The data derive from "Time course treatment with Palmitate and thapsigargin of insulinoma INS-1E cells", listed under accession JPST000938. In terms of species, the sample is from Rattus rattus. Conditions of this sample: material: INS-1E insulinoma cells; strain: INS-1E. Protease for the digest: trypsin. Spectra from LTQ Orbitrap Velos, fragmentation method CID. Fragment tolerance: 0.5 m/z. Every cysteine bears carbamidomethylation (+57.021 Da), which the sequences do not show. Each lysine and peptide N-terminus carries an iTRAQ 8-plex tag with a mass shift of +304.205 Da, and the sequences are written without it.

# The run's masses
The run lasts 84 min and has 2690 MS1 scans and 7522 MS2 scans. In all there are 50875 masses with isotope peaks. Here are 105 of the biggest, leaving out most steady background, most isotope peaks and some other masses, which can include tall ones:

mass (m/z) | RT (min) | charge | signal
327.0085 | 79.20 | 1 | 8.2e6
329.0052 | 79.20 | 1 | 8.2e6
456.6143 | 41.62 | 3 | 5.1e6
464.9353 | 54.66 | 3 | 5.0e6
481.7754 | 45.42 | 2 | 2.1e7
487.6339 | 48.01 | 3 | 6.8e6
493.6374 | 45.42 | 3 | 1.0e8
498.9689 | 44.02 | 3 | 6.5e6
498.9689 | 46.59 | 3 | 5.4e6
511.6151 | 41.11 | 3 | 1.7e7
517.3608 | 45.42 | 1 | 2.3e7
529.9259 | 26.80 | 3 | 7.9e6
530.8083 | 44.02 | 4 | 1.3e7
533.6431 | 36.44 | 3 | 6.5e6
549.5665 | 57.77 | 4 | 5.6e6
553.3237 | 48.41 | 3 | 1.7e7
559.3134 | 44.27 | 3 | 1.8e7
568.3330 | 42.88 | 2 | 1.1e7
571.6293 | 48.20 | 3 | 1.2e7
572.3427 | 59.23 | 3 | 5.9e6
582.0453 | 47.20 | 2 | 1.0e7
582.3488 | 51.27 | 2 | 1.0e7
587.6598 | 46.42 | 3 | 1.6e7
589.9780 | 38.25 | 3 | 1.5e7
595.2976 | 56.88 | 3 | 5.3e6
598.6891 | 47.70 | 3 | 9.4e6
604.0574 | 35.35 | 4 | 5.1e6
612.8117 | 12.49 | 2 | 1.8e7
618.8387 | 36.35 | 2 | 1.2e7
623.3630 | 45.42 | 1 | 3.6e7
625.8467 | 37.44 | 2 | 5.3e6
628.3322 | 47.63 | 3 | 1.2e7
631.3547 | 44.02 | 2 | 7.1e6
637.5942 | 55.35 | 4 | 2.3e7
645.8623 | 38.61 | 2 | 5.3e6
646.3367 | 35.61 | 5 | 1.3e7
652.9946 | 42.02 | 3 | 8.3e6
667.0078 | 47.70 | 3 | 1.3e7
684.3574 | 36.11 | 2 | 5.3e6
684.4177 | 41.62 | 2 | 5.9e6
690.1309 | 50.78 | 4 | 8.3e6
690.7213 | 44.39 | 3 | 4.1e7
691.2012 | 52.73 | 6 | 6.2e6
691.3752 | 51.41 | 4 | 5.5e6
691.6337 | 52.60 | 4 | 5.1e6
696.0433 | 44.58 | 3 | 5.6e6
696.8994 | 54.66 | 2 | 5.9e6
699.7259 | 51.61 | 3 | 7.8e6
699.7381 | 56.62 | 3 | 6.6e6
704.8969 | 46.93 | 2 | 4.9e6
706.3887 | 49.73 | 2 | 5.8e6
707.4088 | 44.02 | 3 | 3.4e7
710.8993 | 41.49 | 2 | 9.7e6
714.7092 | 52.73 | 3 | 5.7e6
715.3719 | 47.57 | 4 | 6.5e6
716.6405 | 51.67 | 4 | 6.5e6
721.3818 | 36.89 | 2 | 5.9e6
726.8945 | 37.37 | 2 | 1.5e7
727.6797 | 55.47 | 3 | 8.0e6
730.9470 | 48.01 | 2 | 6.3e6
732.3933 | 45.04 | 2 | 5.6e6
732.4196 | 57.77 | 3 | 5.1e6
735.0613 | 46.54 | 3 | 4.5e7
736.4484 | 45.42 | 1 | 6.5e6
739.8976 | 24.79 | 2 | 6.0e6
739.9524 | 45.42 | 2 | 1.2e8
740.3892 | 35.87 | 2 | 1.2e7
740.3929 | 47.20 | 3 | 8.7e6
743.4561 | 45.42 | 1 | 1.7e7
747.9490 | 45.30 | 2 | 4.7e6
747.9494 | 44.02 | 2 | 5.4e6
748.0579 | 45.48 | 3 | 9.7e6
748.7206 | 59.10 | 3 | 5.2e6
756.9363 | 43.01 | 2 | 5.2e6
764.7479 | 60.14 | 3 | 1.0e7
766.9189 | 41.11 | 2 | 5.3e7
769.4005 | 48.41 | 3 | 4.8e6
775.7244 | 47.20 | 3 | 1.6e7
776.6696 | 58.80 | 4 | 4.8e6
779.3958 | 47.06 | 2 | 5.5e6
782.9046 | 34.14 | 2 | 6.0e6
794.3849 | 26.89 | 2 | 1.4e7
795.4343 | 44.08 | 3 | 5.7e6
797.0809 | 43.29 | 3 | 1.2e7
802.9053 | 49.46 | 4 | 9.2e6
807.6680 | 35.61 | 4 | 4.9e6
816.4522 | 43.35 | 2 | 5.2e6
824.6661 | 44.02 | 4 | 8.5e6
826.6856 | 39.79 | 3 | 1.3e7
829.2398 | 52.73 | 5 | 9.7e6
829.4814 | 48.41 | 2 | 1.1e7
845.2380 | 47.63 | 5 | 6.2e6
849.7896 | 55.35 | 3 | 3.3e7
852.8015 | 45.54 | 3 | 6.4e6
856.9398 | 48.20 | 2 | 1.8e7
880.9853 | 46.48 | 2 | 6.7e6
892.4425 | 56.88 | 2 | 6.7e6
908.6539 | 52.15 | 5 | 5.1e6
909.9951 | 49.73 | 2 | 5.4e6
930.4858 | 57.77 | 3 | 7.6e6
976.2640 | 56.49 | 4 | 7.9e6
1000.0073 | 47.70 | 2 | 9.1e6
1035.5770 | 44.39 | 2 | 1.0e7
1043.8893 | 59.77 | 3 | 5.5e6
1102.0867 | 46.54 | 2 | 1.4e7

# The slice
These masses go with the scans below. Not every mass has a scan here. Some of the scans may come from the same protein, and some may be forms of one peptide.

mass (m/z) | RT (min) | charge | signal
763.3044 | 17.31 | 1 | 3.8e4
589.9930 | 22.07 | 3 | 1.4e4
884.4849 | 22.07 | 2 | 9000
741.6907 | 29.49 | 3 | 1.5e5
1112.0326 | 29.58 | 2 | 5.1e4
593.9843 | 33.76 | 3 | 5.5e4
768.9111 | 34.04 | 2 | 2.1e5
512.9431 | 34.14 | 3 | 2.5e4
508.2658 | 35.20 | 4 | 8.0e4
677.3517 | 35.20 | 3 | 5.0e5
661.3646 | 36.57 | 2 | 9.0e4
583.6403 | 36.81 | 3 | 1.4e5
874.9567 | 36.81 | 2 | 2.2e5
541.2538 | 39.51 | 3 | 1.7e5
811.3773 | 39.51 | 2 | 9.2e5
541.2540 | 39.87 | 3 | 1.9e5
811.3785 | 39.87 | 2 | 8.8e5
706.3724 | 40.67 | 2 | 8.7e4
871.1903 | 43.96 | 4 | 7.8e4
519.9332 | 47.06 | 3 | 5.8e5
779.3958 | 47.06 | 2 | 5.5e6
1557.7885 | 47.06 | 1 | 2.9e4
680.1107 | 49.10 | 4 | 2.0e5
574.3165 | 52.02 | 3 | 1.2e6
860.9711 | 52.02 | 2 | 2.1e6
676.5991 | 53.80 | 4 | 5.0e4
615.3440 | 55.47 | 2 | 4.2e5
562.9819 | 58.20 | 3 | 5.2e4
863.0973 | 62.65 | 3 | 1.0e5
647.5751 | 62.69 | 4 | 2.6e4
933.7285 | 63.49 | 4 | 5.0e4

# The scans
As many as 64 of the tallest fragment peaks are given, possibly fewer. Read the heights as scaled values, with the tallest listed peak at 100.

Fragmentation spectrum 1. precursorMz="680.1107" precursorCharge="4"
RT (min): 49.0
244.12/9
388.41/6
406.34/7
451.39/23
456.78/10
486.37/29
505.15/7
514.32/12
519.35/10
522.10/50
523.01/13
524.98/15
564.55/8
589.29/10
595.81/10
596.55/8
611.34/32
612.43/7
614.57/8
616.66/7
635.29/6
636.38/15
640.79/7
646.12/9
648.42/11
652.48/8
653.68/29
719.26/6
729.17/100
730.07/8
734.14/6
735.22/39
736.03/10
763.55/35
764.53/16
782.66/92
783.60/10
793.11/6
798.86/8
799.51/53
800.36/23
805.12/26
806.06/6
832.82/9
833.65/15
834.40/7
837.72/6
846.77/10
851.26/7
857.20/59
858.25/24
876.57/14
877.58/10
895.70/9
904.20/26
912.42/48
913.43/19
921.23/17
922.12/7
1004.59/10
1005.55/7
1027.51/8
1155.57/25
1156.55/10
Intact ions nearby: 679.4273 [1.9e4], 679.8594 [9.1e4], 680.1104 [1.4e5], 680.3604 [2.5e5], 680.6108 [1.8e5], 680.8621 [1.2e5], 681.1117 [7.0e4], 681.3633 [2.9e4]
What each peak is:
  406.34 b1+
  451.39 y1+
  519.35 b2+
  611.34 y2+
  612.43 y2+ isotope
  614.57 y9+++
  648.42 b3+
  653.68 y5++
  735.22 y6++
  763.55 b4+
  764.53 b4+ isotope
  799.51 y7++
  837.72 b11++
  857.20 y8++
  876.57 b5+
  877.58 b5+ isotope
  921.23 y9++
  1004.59 b6+
  1005.55 b6+ isotope
Proposed peptide: TLEDLQDEYDFKCK with an M+1 precursor
Confidence in the match: 0.95

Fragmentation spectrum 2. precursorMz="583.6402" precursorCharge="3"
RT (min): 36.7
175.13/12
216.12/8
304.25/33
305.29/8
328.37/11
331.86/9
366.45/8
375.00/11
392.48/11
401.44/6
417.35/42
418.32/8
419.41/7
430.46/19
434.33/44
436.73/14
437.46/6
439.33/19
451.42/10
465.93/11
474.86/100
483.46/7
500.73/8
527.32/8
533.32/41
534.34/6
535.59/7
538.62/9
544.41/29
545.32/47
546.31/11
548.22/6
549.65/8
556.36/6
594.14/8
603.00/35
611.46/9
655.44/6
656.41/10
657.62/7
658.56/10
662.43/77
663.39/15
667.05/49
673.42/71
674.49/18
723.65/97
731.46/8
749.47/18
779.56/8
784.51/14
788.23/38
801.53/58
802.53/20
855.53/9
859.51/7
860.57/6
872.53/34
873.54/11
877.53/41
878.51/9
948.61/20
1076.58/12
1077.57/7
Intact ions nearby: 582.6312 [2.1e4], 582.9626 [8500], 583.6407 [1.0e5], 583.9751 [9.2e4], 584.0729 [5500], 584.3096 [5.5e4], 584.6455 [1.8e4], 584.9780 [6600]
What each peak is:
  175.13 y1+
  304.25 y2+
  331.86 b3++
  392.48 y6-H2O++
  401.44 y6++
  417.35 y3+
  418.32 y3+ isotope
  434.33 b1+
  436.73 y7++
  465.93 b6-H2O++
  474.86 b6++
  500.73 y8++
  527.32 y4-H2O+
  533.32 b2+
  534.34 b2+ isotope
  544.41 y9++
  545.32 y4+
  546.31 y4+ isotope
  603.00 b8++
  655.44 y5-H2O+
  656.41 y5-NH3+
  658.56 y11++
  662.43 b3+
  663.39 b3+ isotope
  667.05 b9++
  673.42 y5+
  674.49 y5+ isotope
  723.65 b10++
  731.46 b4-H2O+
  749.47 b4+
  784.51 y6-NH3+
  788.23 b11++
  801.53 y6+
  802.53 y6+ isotope
  855.53 y7-NH3+
  859.51 b5-H2O+
  872.53 y7+
  873.54 y7+ isotope
  877.53 b5+
  878.51 b5+ isotope
  948.61 b6+
  1076.58 b7+
  1077.57 b7+ isotope
Proposed peptide: EVESQAQQQLER
Confidence in the match: 0.99

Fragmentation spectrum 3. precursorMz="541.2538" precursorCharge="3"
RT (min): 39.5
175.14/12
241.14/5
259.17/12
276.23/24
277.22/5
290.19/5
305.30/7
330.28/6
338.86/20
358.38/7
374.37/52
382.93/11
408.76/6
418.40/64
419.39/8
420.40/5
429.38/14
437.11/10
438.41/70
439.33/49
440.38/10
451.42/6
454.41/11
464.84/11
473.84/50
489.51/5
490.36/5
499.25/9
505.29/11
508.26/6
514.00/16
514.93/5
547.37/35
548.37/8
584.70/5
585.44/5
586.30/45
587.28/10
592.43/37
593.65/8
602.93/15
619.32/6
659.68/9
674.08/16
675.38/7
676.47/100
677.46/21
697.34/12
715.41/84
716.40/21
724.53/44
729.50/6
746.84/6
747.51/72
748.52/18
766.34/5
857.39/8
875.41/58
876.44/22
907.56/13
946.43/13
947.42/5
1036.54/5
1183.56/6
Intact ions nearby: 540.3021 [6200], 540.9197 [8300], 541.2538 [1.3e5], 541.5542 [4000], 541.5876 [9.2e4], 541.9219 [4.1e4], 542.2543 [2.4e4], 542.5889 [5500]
What each peak is:
  175.14 y1+
  259.17 y2-NH3+
  276.23 y2+
  338.86 b3++
  358.38 y5++
  374.37 b4++
  418.40 b1+
  419.39 b1+ isotope
  429.38 y6-H2O++
  438.41 y6++
  439.33 y3+
  440.38 y3+ isotope
  454.41 b5++
  464.84 y7-H2O++
  473.84 y7++
  547.37 b2+
  548.37 b2+ isotope
  586.30 y4+
  587.28 y4+ isotope
  592.43 b7++
  602.93 y9++
  674.08 b8++
  676.47 b3+
  677.46 b3+ isotope
  697.34 y5-H2O+
  715.41 y5+
  716.40 y5+ isotope
  724.53 b9++
  729.50 b4-H2O+
  747.51 b4+
  748.52 b4+ isotope
  857.39 y6-H2O+
  875.41 y6+
  876.44 y6+ isotope
  907.56 b5+
  946.43 y7+
  947.42 y7+ isotope
  1036.54 b6+
  1183.56 b7+
Proposed peptide: IEEACEM[Oxidation]YTR
Confidence in the match: 0.99

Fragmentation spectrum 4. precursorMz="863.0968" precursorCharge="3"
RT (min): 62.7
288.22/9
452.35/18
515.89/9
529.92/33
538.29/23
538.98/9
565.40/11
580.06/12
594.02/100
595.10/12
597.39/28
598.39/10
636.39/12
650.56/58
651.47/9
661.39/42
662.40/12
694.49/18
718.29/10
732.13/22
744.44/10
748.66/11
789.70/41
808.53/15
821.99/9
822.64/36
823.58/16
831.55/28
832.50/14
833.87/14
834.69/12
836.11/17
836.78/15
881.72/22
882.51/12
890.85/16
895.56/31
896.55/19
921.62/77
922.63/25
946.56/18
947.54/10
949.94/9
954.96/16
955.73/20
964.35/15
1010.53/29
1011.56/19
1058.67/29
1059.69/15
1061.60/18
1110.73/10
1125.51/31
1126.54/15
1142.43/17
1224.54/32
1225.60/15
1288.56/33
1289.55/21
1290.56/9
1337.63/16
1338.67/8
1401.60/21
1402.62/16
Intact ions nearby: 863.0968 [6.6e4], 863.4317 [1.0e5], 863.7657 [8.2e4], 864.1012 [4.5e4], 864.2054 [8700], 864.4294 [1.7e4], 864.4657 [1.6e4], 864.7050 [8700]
What each peak is:
  288.22 y2+
  452.35 b1+
  529.92 b6++
  565.40 b2+
  594.02 b7++
  650.56 b8++
  661.39 y5+
  662.40 y5+ isotope
  694.49 b3+
  732.13 b9++
  789.70 b10++
  808.53 y6+
  822.64 b4+
  823.58 b4+ isotope
  833.87 y13++
  881.72 b12-H2O++
  890.85 b12++
  895.56 y7+
  896.55 y7+ isotope
  921.62 b5+
  922.63 b5+ isotope
  964.35 b13++
  1010.53 y8+
  1011.56 y8+ isotope
  1058.67 b6+
  1059.69 b6+ isotope
  1125.51 y9+
  1126.54 y9+ isotope
  1288.56 y10+
  1289.55 y10+ isotope
  1401.60 y11+
  1402.62 y11+ isotope
Proposed peptide: FLEQVHQLYDDSFPM[Oxidation]EIR
Confidence in the match: 0.99

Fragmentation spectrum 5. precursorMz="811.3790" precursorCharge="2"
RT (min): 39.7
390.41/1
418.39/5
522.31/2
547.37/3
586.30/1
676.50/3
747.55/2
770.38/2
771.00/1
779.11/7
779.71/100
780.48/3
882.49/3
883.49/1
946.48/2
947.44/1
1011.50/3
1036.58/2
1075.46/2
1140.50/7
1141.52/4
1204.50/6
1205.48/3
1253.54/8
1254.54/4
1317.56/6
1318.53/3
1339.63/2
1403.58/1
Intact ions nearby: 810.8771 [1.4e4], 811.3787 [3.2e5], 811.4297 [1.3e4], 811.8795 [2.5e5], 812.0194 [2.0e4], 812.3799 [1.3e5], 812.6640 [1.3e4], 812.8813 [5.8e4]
Same neutral mass as scan 3, in a different charge state and at about the same time. The peaks in common include scan 3's b1+, b2+, b3+, b4+, b6+, y4+ and y7+.
What each peak is:
  390.41 a1+
  418.39 b1+
  547.37 b2+
  586.30 y4+
  676.50 b3+
  747.55 b4+
  946.48 y7+
  947.44 y7+ isotope
  1036.58 b6+
  1075.46 y8+
  1204.50 y9+
  1205.48 y9+ isotope
Proposed peptide: IEEACEM[Oxidation]YTR
Confidence in the match: 0.90

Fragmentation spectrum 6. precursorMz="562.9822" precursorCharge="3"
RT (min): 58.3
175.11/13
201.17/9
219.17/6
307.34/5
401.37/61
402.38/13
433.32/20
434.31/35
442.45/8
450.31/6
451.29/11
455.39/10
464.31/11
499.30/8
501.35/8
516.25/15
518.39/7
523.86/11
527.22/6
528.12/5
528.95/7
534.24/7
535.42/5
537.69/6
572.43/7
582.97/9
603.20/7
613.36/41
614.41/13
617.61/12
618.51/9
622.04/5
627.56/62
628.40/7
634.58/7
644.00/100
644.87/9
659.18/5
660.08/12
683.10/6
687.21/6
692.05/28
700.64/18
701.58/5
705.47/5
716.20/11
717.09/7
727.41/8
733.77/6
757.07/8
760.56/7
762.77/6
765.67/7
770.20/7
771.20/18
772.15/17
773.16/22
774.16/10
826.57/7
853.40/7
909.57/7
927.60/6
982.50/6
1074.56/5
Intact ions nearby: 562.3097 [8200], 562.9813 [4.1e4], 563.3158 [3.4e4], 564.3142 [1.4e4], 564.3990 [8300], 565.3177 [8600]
What each peak is: no ion series assigned
Proposed peptide: no reliable match

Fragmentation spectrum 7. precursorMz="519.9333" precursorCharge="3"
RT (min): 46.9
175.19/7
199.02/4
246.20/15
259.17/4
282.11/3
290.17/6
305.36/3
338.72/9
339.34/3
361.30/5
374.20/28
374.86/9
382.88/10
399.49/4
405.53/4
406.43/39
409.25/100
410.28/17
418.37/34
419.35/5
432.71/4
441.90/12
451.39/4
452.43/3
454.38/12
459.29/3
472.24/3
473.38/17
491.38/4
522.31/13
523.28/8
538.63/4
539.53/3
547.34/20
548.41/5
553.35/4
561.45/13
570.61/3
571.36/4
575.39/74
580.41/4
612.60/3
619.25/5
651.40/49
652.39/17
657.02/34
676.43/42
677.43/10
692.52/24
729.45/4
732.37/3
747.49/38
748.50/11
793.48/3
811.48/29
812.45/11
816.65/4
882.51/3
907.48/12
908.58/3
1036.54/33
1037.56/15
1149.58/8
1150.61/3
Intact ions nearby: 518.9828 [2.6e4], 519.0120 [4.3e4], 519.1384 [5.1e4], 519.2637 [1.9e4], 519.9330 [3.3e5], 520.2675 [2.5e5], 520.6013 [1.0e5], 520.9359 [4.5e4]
What each peak is:
  175.19 y1+
  246.20 y2+
  338.72 b3++
  406.43 y6++
  409.25 y3+
  410.28 y3+ isotope
  418.37 b1+
  419.35 b1+ isotope
  432.71 y7-H2O++
  441.90 y7++
  454.38 b5++
  522.31 y4+
  547.34 b2+
  548.41 b2+ isotope
  575.39 b7++
  651.40 y5+
  652.39 y5+ isotope
  657.02 b8++
  676.43 b3+
  677.43 b3+ isotope
  692.52 b9++
  729.45 b4-H2O+
  747.49 b4+
  748.50 b4+ isotope
  811.48 y6+
  812.45 y6+ isotope
  882.51 y7+
  907.48 b5+
  908.58 b5+ isotope
  1036.54 b6+
  1037.56 b6+ isotope
  1149.58 b7+
  1150.61 b7+ isotope
Proposed peptide: IEEACEIYAR
Confidence in the match: 0.99

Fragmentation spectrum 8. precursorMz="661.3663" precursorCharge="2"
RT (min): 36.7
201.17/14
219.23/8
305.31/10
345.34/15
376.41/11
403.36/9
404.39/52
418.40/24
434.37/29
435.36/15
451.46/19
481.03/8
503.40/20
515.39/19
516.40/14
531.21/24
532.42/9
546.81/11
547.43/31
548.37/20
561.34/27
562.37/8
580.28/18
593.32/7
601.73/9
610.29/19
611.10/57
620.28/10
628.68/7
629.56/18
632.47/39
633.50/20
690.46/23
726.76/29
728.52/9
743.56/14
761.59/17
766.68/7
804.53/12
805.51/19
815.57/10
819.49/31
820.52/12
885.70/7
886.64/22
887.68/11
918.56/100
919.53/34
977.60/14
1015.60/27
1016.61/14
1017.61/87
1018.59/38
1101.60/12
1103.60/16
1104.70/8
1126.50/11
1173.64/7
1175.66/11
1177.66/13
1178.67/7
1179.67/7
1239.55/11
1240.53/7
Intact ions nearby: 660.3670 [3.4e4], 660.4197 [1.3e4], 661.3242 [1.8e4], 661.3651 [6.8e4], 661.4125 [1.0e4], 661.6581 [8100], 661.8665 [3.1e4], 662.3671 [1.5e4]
What each peak is:
  345.34 y3+
  376.41 a1+
  404.39 b1+
  503.40 b2+
  561.34 y5+
  562.37 y5+ isotope
  632.47 b3+
  633.50 b3+ isotope
  690.46 y6+
  743.56 b4-H2O+
  761.59 b4+
  819.49 y7+
  820.52 y7+ isotope
  918.56 y8+
  919.53 y8+ isotope
  977.60 b6+
Proposed peptide: VVEESELGR
Confidence in the match: 0.98

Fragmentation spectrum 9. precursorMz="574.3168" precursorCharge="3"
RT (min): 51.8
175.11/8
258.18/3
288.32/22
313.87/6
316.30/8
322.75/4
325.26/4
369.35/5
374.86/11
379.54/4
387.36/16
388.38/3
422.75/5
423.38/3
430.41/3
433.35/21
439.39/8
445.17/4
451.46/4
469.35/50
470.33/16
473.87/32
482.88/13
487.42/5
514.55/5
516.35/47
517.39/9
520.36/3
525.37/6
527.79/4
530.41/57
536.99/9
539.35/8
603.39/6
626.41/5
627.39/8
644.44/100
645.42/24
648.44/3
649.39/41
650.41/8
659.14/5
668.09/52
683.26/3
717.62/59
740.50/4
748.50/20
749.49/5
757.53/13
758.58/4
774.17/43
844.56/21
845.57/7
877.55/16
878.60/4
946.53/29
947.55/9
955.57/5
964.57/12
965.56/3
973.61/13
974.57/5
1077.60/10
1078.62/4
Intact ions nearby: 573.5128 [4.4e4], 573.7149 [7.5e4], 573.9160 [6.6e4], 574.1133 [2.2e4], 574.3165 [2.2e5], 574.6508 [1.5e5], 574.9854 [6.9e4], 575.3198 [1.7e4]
What each peak is:
  175.11 y1+
  288.32 y2+
  322.75 y5++
  369.35 y3-H2O+
  374.86 b4++
  379.54 y6++
  387.36 y3+
  388.38 y3+ isotope
  422.75 y7++
  433.35 b1+
  439.39 b5++
  473.87 b6-H2O++
  482.88 b6++
  487.42 y8++
  516.35 y4+
  517.39 y4+ isotope
  520.36 b2+
  530.41 b7-H2O++
  536.99 y9++
  539.35 b7++
  603.39 b8++
  626.41 y5-H2O+
  627.39 y5-NH3+
  644.44 y5+
  645.42 y5+ isotope
  649.39 b3+
  650.41 b3+ isotope
  668.09 b9++
  717.62 b10++
  740.50 y6-NH3+
  748.50 b4+
  749.49 b4+ isotope
  757.53 y6+
  758.58 y6+ isotope
  774.17 b11++
  844.56 y7+
  845.57 y7+ isotope
  877.55 b5+
  878.60 b5+ isotope
  946.53 b6-H2O+
  947.55 b6-H2O+ isotope
  955.57 y8-H2O+
  964.57 b6+
  965.56 b6+ isotope
  973.61 y8+
  974.57 y8+ isotope
  1077.60 b7+
  1078.62 b7+ isotope
Proposed peptide: QSEVESIQEVLR
Confidence in the match: 0.99

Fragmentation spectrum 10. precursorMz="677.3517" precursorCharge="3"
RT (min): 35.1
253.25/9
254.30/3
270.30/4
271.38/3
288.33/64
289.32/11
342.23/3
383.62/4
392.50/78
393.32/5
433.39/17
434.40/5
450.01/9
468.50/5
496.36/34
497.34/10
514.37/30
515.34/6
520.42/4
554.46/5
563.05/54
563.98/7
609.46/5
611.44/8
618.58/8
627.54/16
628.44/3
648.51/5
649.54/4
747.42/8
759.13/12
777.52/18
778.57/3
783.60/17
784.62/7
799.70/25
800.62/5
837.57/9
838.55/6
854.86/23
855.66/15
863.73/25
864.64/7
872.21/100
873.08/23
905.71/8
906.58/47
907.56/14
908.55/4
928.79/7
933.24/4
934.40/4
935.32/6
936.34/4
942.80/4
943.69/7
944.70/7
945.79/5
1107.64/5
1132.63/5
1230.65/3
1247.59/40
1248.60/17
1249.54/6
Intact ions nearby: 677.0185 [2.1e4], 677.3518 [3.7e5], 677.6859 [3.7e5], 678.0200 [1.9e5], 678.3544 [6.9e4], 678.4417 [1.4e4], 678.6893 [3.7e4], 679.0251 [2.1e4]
What each peak is:
  270.30 y2-H2O+
  288.33 y2+
  392.50 y6++
  433.39 b1+
  434.40 b1+ isotope
  450.01 y7++
  496.36 y4-H2O+
  514.37 y4+
  515.34 y4+ isotope
  520.42 b2+
  563.05 y9++
  627.54 y10++
  648.51 b3+
  759.13 b10++
  777.52 b4+
  778.57 b4+ isotope
  783.60 y6+
  784.62 y6+ isotope
  799.70 y13++
  872.21 b12++
  906.58 b5+
  907.56 b5+ isotope
  928.79 b13++
  1107.64 y9-NH3+
  1132.63 b7+
  1230.65 b8-NH3+
  1247.59 b8+
  1248.60 b8+ isotope
Proposed peptide: QSQEEPEDLRPEIR
Confidence in the match: 0.99

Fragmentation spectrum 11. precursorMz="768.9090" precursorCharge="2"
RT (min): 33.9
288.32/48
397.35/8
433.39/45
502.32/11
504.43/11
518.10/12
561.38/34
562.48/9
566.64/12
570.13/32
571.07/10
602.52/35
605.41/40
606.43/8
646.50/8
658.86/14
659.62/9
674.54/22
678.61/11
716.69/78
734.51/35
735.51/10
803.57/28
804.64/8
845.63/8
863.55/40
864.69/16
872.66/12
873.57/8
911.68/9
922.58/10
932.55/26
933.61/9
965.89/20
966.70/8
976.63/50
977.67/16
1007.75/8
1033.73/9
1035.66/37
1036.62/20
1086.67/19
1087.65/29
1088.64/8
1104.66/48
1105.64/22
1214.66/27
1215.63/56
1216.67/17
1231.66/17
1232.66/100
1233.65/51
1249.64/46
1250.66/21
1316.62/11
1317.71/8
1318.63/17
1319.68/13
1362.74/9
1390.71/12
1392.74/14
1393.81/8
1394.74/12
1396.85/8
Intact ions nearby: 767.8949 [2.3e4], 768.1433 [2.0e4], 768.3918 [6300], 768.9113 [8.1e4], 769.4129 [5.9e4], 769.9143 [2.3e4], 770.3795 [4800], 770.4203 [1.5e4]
What each peak is:
  288.32 y2+
  433.39 b1+
  504.43 y4+
  561.38 b2+
  562.48 b2+ isotope
  605.41 y5+
  606.43 y5+ isotope
  646.50 a3+
  674.54 b3+
  734.51 y6+
  735.51 y6+ isotope
  803.57 b4+
  804.64 b4+ isotope
  863.55 y7+
  864.69 y7+ isotope
  932.55 b5+
  933.61 b5+ isotope
  976.63 y8+
  977.67 y8+ isotope
  1033.73 b6+
  1086.67 y9-H2O+
  1087.65 y9-NH3+
  1088.64 y9-NH3+ isotope
  1104.66 y9+
  1105.64 y9+ isotope
  1231.66 b8-H2O+
  1232.66 b8-NH3+
  1233.65 b8-NH3+ isotope
  1249.64 b8+
  1250.66 b8+ isotope
  1362.74 b9+
Proposed peptide: QQLEETSEIR
Confidence in the match: 0.99

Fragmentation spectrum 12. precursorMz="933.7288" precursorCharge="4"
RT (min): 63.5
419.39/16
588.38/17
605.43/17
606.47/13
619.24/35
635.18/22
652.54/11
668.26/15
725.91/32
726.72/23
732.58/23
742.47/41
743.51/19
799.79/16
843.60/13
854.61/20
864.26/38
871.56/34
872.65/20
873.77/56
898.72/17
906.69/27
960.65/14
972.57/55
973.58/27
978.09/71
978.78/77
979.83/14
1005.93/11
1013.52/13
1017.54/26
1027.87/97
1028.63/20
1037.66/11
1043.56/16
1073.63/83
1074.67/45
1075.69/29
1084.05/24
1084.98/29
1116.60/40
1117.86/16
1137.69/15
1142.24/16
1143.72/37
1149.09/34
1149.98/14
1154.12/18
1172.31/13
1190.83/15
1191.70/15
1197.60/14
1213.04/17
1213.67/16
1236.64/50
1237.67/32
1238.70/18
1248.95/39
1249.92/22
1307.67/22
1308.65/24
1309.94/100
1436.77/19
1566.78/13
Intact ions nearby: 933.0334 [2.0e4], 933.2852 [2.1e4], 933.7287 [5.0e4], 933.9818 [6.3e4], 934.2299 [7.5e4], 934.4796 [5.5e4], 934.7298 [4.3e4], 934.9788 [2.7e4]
What each peak is:
  419.39 b1+
  588.38 y4-NH3+
  605.43 y4+
  725.91 b8++
  732.58 b4+
  742.47 y5+
  743.51 y5+ isotope
  799.79 b9++ or y19+++
  864.26 b10++
  871.56 y6+
  872.65 y6+ isotope
  972.57 y7+
  973.58 y7+ isotope
  978.09 b12++
  1027.87 b13++
  1043.56 b22+++
  1073.63 y8+
  1074.67 y8+ isotope
  1084.05 b14++
  1149.09 b15++
  1236.64 y9+
  1237.67 y9+ isotope
  1248.95 b17++
  1307.67 y10+
  1436.77 y11+
Proposed peptide: NAEIGNKDFELDVLEEAYTTEHW[Dioxidation]LVR
Confidence in the match: 0.80

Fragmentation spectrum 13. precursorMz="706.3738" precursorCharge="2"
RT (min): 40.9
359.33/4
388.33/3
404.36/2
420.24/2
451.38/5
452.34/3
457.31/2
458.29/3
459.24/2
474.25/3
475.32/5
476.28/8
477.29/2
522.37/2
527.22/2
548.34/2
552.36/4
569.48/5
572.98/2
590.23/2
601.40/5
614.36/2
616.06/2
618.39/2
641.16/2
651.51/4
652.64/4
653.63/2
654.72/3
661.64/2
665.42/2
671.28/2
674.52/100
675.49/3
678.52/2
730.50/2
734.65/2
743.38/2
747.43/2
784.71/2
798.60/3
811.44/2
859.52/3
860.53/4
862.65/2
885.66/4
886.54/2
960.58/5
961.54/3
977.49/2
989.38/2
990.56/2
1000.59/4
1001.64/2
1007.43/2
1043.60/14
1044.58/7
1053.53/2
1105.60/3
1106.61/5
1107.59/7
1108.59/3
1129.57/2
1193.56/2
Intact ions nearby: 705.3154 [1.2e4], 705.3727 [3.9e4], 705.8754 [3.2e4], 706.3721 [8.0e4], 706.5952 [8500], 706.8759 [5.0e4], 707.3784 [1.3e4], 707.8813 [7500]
What each peak is:
  359.33 y3+
  452.34 b1+
  601.40 y5+
  730.50 y6+
  811.44 b4+
  859.52 y7+
  960.58 y8+
  961.54 y8+ isotope
  1053.53 b6+
  1106.61 b7-H2O+
Proposed peptide: M[Oxidation]TEELEALR
Confidence in the match: 0.90

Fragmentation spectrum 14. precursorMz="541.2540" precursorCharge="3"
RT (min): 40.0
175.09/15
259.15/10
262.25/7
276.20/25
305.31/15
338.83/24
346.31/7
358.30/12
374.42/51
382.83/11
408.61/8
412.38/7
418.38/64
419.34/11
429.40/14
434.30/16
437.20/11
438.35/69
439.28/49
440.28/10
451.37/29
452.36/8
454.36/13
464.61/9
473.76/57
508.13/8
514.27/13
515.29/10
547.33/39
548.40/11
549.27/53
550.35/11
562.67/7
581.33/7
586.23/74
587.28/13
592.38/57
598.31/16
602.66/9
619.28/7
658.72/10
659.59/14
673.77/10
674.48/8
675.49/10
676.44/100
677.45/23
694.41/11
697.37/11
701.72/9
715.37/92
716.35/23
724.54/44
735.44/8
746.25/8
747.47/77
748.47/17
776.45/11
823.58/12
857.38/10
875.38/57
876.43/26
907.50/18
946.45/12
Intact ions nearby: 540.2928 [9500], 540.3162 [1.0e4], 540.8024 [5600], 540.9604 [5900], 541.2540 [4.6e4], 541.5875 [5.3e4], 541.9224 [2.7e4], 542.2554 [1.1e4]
Same precursor as scan 3. Shared peaks include that scan's y4+, y5+, y5++, y6+, y6++, y7+, y7++ and y9++.
What each peak is:
  175.09 y1+
  259.15 y2-NH3+
  276.20 y2+
  358.30 y5++
  374.42 b4++
  418.38 b1+
  419.34 b1+ isotope
  429.40 y6-H2O++
  438.35 y6++
  439.28 y3+
  440.28 y3+ isotope
  454.36 b5++
  473.76 y7++
  547.33 b2+
  548.40 b2+ isotope
  586.23 y4+
  587.28 y4+ isotope
  592.38 b7++
  602.66 y9++
  673.77 b8++
  676.44 b3+
  677.45 b3+ isotope
  697.37 y5-H2O+
  715.37 y5+
  716.35 y5+ isotope
  724.54 b9++
  747.47 b4+
  748.47 b4+ isotope
  875.38 y6+
  876.43 y6+ isotope
  907.50 b5+
  946.45 y7+
Proposed peptide: IEEACEM[Oxidation]YTR
Confidence in the match: 0.99

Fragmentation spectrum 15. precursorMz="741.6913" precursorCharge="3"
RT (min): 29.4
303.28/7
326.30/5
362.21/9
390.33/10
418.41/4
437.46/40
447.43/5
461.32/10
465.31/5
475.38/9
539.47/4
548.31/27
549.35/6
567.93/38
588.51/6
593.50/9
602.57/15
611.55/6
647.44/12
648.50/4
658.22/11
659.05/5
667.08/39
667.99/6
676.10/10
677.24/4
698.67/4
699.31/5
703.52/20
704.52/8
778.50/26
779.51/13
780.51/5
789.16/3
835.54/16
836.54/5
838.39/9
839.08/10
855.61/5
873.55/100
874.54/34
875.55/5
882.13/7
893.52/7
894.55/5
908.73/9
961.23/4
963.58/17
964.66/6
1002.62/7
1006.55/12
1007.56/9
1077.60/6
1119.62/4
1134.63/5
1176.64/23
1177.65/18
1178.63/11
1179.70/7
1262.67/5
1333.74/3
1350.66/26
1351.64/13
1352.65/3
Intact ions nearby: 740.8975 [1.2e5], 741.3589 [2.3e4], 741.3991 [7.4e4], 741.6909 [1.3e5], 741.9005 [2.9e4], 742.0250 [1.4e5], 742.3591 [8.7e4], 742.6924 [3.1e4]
What each peak is:
  303.28 y2+
  390.33 y3+
  437.46 y8++
  461.32 y4+
  465.31 b1+
  548.31 y5+
  549.35 y5+ isotope
  567.93 b7++
  593.50 b2+
  602.57 b8-H2O++
  611.55 b8++
  647.44 y6+
  648.50 y6+ isotope
  667.08 b9-H2O++
  676.10 b9++
  789.16 b11++
  835.54 b4+
  836.54 b4+ isotope
  838.39 b12++
  873.55 y8+
  874.54 y8+ isotope
  882.13 b13++
  908.73 b14-H2O++
  961.23 b15++
  963.58 b5+
  964.66 b5+ isotope
  1002.62 y9+
  1077.60 b6+
  1134.63 b7+
  1350.66 b9+
  1351.64 b9+ isotope
Proposed peptide: CQEIQNGSEPEVSASQR
Confidence in the match: 0.99

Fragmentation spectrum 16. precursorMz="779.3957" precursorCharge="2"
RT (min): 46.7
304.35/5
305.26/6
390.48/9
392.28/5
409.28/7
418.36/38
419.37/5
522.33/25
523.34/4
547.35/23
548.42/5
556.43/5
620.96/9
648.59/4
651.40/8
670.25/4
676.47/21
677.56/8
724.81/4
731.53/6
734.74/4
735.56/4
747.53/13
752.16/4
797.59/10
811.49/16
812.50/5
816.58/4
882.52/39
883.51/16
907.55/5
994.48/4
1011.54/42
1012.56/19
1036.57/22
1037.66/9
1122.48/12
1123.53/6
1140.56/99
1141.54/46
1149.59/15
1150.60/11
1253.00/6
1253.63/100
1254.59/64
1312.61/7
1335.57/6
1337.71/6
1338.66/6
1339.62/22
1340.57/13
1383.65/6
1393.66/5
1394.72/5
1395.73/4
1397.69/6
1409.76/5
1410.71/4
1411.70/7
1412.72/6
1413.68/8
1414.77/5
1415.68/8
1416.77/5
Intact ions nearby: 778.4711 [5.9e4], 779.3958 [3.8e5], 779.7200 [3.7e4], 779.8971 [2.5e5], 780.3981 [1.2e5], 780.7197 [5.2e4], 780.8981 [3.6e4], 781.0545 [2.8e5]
The same neutral mass as scan 7, at another charge and at about the same time. Recurring here: scan 7's b5+, b6+, b7+, y3+, y4+, y5+, y6+ and y7+.
What each peak is:
  390.48 a1+
  392.28 y3-NH3+
  409.28 y3+
  418.36 b1+
  419.37 b1+ isotope
  522.33 y4+
  523.34 y4+ isotope
  547.35 b2+
  548.42 b2+ isotope
  648.59 a3+
  651.40 y5+
  676.47 b3+
  677.56 b3+ isotope
  747.53 b4+
  811.49 y6+
  812.50 y6+ isotope
  882.52 y7+
  883.51 y7+ isotope
  907.55 b5+
  994.48 y8-NH3+
  1011.54 y8+
  1012.56 y8+ isotope
  1036.57 b6+
  1037.66 b6+ isotope
  1122.48 y9-H2O+
  1140.56 y9+
  1141.54 y9+ isotope
  1149.59 b7+
  1150.60 b7+ isotope
  1312.61 b8+
  1383.65 b9+
Proposed peptide: IEEACEIYAR
Confidence in the match: 0.99

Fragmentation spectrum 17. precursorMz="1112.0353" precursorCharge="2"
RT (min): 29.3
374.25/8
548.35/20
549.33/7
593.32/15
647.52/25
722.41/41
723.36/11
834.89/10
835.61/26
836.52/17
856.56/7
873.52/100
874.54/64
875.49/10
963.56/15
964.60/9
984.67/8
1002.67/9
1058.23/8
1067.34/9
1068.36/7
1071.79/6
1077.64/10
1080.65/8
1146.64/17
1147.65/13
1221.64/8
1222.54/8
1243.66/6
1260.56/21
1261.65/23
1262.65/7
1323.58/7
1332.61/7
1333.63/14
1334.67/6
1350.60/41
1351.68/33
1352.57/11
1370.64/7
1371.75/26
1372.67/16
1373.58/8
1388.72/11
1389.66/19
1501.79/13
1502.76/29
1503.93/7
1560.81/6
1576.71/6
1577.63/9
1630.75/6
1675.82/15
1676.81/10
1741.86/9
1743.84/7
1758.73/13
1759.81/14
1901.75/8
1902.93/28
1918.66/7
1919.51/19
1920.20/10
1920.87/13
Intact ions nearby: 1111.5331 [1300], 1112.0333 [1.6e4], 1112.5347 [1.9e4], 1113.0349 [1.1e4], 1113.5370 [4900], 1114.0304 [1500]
The same neutral mass as scan 15, at another charge and at about the same time. Recurring here: that scan's b4+, b5+, b6+, b9+, y5+, y6+, y8+ and y9+.
What each peak is:
  548.35 y5+
  549.33 y5+ isotope
  593.32 b2+
  647.52 y6+
  722.41 b3+
  723.36 b3+ isotope
  835.61 b4+
  836.52 b4+ isotope
  856.56 y8-NH3+
  873.52 y8+
  874.54 y8+ isotope
  963.56 b5+
  964.60 b5+ isotope
  984.67 y9-H2O+
  1002.67 y9+
  1077.64 b6+
  1146.64 y11+
  1147.65 y11+ isotope
  1221.64 b8+
  1243.66 y12-NH3+
  1260.56 y12+
  1332.61 b9-H2O+
  1333.63 b9-NH3+
  1334.67 b9-NH3+ isotope
  1350.60 b9+
  1351.68 b9+ isotope
  1370.64 y13-H2O+
  1371.75 y13-NH3+
  1372.67 y13-NH3+ isotope
  1388.72 y13+
  1501.79 y14+
  1576.71 b11+
  1630.75 y15+
  1675.82 b12+
  1676.81 b12+ isotope
  1741.86 y16-NH3+
  1902.93 b15-H2O+
  1920.87 b15+
Proposed peptide: CQEIQNGSEPEVSASQR
Confidence in the match: 0.99

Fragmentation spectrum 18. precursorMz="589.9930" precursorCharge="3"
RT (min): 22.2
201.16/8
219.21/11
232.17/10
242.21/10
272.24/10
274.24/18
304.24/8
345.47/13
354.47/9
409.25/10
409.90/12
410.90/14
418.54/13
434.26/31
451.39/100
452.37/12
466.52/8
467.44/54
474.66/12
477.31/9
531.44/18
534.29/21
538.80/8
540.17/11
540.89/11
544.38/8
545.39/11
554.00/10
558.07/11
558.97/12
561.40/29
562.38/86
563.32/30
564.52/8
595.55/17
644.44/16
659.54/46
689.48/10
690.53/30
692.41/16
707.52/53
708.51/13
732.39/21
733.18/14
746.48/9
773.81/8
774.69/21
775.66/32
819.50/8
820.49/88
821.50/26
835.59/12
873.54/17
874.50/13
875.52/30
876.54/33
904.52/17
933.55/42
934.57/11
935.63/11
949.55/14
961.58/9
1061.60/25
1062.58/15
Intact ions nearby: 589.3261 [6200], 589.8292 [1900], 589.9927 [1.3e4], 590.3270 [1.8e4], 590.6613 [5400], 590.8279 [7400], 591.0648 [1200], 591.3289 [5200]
What each peak is:
  354.47 y3++
  410.90 b4++
  418.54 y4++
  434.26 b1+
  451.39 y1+
  452.37 y1+ isotope
  467.44 b5++
  531.44 b6++
  538.80 y6++
  545.39 b2-H2O+
  561.40 y2-H2O+
  562.38 y2-NH3+
  595.55 b7++
  659.54 b8++
  689.48 y3-H2O+
  692.41 b3+
  707.52 y3+
  708.51 y3+ isotope
  820.49 b4+
  821.50 b4+ isotope
  835.59 y4+
  933.55 b5+
  934.57 b5+ isotope
  1061.60 b6+
  1062.58 b6+ isotope
Proposed peptide: EEEQLQQQK
Confidence in the match: 0.95

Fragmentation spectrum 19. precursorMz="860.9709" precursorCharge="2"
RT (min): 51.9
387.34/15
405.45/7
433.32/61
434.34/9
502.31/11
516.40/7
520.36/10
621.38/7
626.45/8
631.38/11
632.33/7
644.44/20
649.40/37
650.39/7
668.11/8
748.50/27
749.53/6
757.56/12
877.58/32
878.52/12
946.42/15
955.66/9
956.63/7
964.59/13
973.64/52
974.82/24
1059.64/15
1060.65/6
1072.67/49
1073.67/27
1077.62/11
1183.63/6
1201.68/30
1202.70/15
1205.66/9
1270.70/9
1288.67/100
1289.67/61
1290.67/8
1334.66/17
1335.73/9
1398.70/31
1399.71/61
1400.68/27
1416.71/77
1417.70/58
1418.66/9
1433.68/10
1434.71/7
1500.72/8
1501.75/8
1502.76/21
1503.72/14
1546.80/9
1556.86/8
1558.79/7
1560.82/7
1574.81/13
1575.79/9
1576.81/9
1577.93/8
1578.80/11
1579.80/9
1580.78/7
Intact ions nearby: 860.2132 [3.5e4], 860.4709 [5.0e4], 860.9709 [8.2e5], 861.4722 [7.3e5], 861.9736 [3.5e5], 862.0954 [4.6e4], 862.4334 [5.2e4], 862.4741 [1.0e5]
The same neutral mass as scan 9, at another charge and at about the same time. Shared peaks include scan 9's b5+, b6+, b7+, y3+, y4+, y5+, y6+ and y8+.
What each peak is:
  387.34 y3+
  405.45 a1+
  433.32 b1+
  434.34 b1+ isotope
  502.31 b2-H2O+
  516.40 y4+
  520.36 b2+
  621.38 a3+
  626.45 y5-H2O+
  631.38 b3-H2O+
  644.44 y5+
  649.40 b3+
  650.39 b3+ isotope
  748.50 b4+
  749.53 b4+ isotope
  757.56 y6+
  877.58 b5+
  878.52 b5+ isotope
  955.66 y8-H2O+
  964.59 b6+
  973.64 y8+
  974.82 y8+ isotope
  1059.64 b7-H2O+
  1072.67 y9+
  1073.67 y9+ isotope
  1077.62 b7+
  1183.63 y10-H2O+
  1201.68 y10+
  1202.70 y10+ isotope
  1205.66 b8+
  1270.70 y11-H2O+
  1288.67 y11+
  1289.67 y11+ isotope
  1334.66 b9+
  1335.73 b9+ isotope
  1433.68 b10+
  1434.71 b10+ isotope
  1546.80 b11+
Proposed peptide: QSEVESIQEVLR
Confidence in the match: 0.99

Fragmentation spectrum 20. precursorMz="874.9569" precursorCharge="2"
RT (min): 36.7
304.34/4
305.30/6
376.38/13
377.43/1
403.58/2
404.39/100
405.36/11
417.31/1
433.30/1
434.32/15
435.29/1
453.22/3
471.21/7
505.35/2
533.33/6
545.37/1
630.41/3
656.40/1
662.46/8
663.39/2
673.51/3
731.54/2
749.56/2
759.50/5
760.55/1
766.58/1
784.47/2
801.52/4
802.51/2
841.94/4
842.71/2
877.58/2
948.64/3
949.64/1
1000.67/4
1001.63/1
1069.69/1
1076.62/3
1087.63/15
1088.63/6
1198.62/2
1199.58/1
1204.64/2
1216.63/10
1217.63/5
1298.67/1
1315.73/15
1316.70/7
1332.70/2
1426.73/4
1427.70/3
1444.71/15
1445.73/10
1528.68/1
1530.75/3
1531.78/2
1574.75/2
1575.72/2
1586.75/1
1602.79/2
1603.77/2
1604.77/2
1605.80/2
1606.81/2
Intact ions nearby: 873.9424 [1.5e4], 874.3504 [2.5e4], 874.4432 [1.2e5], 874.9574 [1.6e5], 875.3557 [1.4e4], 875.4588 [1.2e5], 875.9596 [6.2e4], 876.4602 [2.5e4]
The same neutral mass as scan 2, in a different charge state and at about the same time. Recurring here: that scan's b5+, b6+, b7+, y2+, y3+, y4+, y5+ and y6+.
What each peak is:
  304.34 y2+
  417.31 y3+
  434.32 b1+
  435.29 b1+ isotope
  533.33 b2+
  545.37 y4+
  662.46 b3+
  663.39 b3+ isotope
  673.51 y5+
  731.54 b4-H2O+
  749.56 b4+
  801.52 y6+
  802.51 y6+ isotope
  877.58 b5+
  948.64 b6+
  949.64 b6+ isotope
  1000.67 y8+
  1001.63 y8+ isotope
  1076.62 b7+
  1087.63 y9+
  1088.63 y9+ isotope
  1216.63 y10+
  1217.63 y10+ isotope
  1315.73 y11+
  1316.70 y11+ isotope
  1332.70 b9+
  1574.75 b11+
  1575.72 b11+ isotope
Proposed peptide: EVESQAQQQLER
Confidence in the match: 0.99

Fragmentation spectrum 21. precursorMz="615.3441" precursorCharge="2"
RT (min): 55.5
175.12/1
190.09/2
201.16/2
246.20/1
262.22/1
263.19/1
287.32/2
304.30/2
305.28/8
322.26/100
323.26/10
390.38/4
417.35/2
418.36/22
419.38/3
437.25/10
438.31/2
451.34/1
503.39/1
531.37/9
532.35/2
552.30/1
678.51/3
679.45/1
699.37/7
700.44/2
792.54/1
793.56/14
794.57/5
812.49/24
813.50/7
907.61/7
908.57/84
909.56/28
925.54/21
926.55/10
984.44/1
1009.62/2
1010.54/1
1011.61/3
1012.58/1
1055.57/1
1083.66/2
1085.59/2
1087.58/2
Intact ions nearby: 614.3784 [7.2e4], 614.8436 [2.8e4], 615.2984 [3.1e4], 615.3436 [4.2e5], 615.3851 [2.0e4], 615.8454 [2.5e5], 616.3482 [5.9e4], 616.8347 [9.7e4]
What each peak is:
  304.30 y2-H2O+
  305.28 y2-NH3+
  322.26 y2+
  390.38 a1+
  418.36 b1+
  419.38 b1+ isotope
  437.25 y3+
  438.31 y3+ isotope
  531.37 b2+
  532.35 b2+ isotope
  678.51 b3+
  679.45 b3+ isotope
  699.37 y5+
  700.44 y5+ isotope
  793.56 b4+
  812.49 y6+
  813.50 y6+ isotope
  908.57 b5+
  909.56 b5+ isotope
Proposed peptide: IIFDDFR
Confidence in the match: 0.99

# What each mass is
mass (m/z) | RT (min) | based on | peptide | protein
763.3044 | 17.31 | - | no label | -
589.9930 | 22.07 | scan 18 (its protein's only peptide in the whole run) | EEEQLQQQK | Usp8 (rests on one peptide)
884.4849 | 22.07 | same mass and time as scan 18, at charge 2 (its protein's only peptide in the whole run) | EEEQLQQQK | Usp8 (rests on one peptide)
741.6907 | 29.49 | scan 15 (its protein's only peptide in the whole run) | CQEIQNGSEPEVSASQR | Sugt1 (rests on one peptide)
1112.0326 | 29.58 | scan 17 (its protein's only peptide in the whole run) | CQEIQNGSEPEVSASQR | Sugt1 (rests on one peptide)
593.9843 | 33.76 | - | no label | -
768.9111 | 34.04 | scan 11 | QQLEETSEIR | Macf1
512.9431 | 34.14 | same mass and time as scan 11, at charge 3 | QQLEETSEIR | Macf1
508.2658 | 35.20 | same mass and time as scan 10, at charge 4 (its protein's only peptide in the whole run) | QSQEEPEDLRPEIR | Bcl2l11 (rests on one peptide)
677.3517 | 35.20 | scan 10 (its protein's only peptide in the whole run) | QSQEEPEDLRPEIR | Bcl2l11 (rests on one peptide)
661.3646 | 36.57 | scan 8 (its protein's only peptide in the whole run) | VVEESELGR | C9 (rests on one peptide)
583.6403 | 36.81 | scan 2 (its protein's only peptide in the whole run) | EVESQAQQQLER | Cacnb3 (rests on one peptide)
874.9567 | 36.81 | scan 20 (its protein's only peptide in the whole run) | EVESQAQQQLER | Cacnb3 (rests on one peptide)
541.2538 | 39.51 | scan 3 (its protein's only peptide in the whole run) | IEEACEM[Oxidation]YTR | Napb (rests on one peptide)
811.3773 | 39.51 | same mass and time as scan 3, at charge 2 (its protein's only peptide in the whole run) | IEEACEM[Oxidation]YTR | Napb (rests on one peptide)
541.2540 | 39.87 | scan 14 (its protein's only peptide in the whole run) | IEEACEM[Oxidation]YTR | Napb (rests on one peptide)
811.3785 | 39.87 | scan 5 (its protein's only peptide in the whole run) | IEEACEM[Oxidation]YTR | Napb (rests on one peptide)
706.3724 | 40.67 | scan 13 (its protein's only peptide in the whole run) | M[Oxidation]TEELEALR | Cdc42bpa (rests on one peptide)
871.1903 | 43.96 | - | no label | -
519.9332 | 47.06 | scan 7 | IEEACEIYAR | Napa
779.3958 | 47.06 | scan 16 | IEEACEIYAR | Napa
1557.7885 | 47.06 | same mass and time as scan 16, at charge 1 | IEEACEIYAR | Napa
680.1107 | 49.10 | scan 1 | TLEDLQDEYDFKCK with an M+1 precursor | Stat1
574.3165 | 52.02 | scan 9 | QSEVESIQEVLR | Macf1
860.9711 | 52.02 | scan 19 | QSEVESIQEVLR | Macf1
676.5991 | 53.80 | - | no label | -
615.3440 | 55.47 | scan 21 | IIFDDFR | Stt3a
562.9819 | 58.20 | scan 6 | no label | -
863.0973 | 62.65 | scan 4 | FLEQVHQLYDDSFPM[Oxidation]EIR | Stat1
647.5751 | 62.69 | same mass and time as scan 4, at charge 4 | FLEQVHQLYDDSFPM[Oxidation]EIR | Stat1
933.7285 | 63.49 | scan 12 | NAEIGNKDFELDVLEEAYTTEHW[Dioxidation]LVR (uncertain) | Stt3a, if the peptide is right

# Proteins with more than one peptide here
- Scans 1 and 4: 2 peptides of Signal transducer and activator of transcription 1 (Stat1, A0A0G2JX93, Rattus norvegicus). These scans cover residues 458-475 and 606-619 of its 1205 residues.
- Scans 9, 11 and 19: 2 peptides of Microtubule-actin cross-linking factor 1 (Macf1, D3ZHV2, Rattus norvegicus). These scans cover residues 1267-1278 and 2659-2668 of its 5430 residues.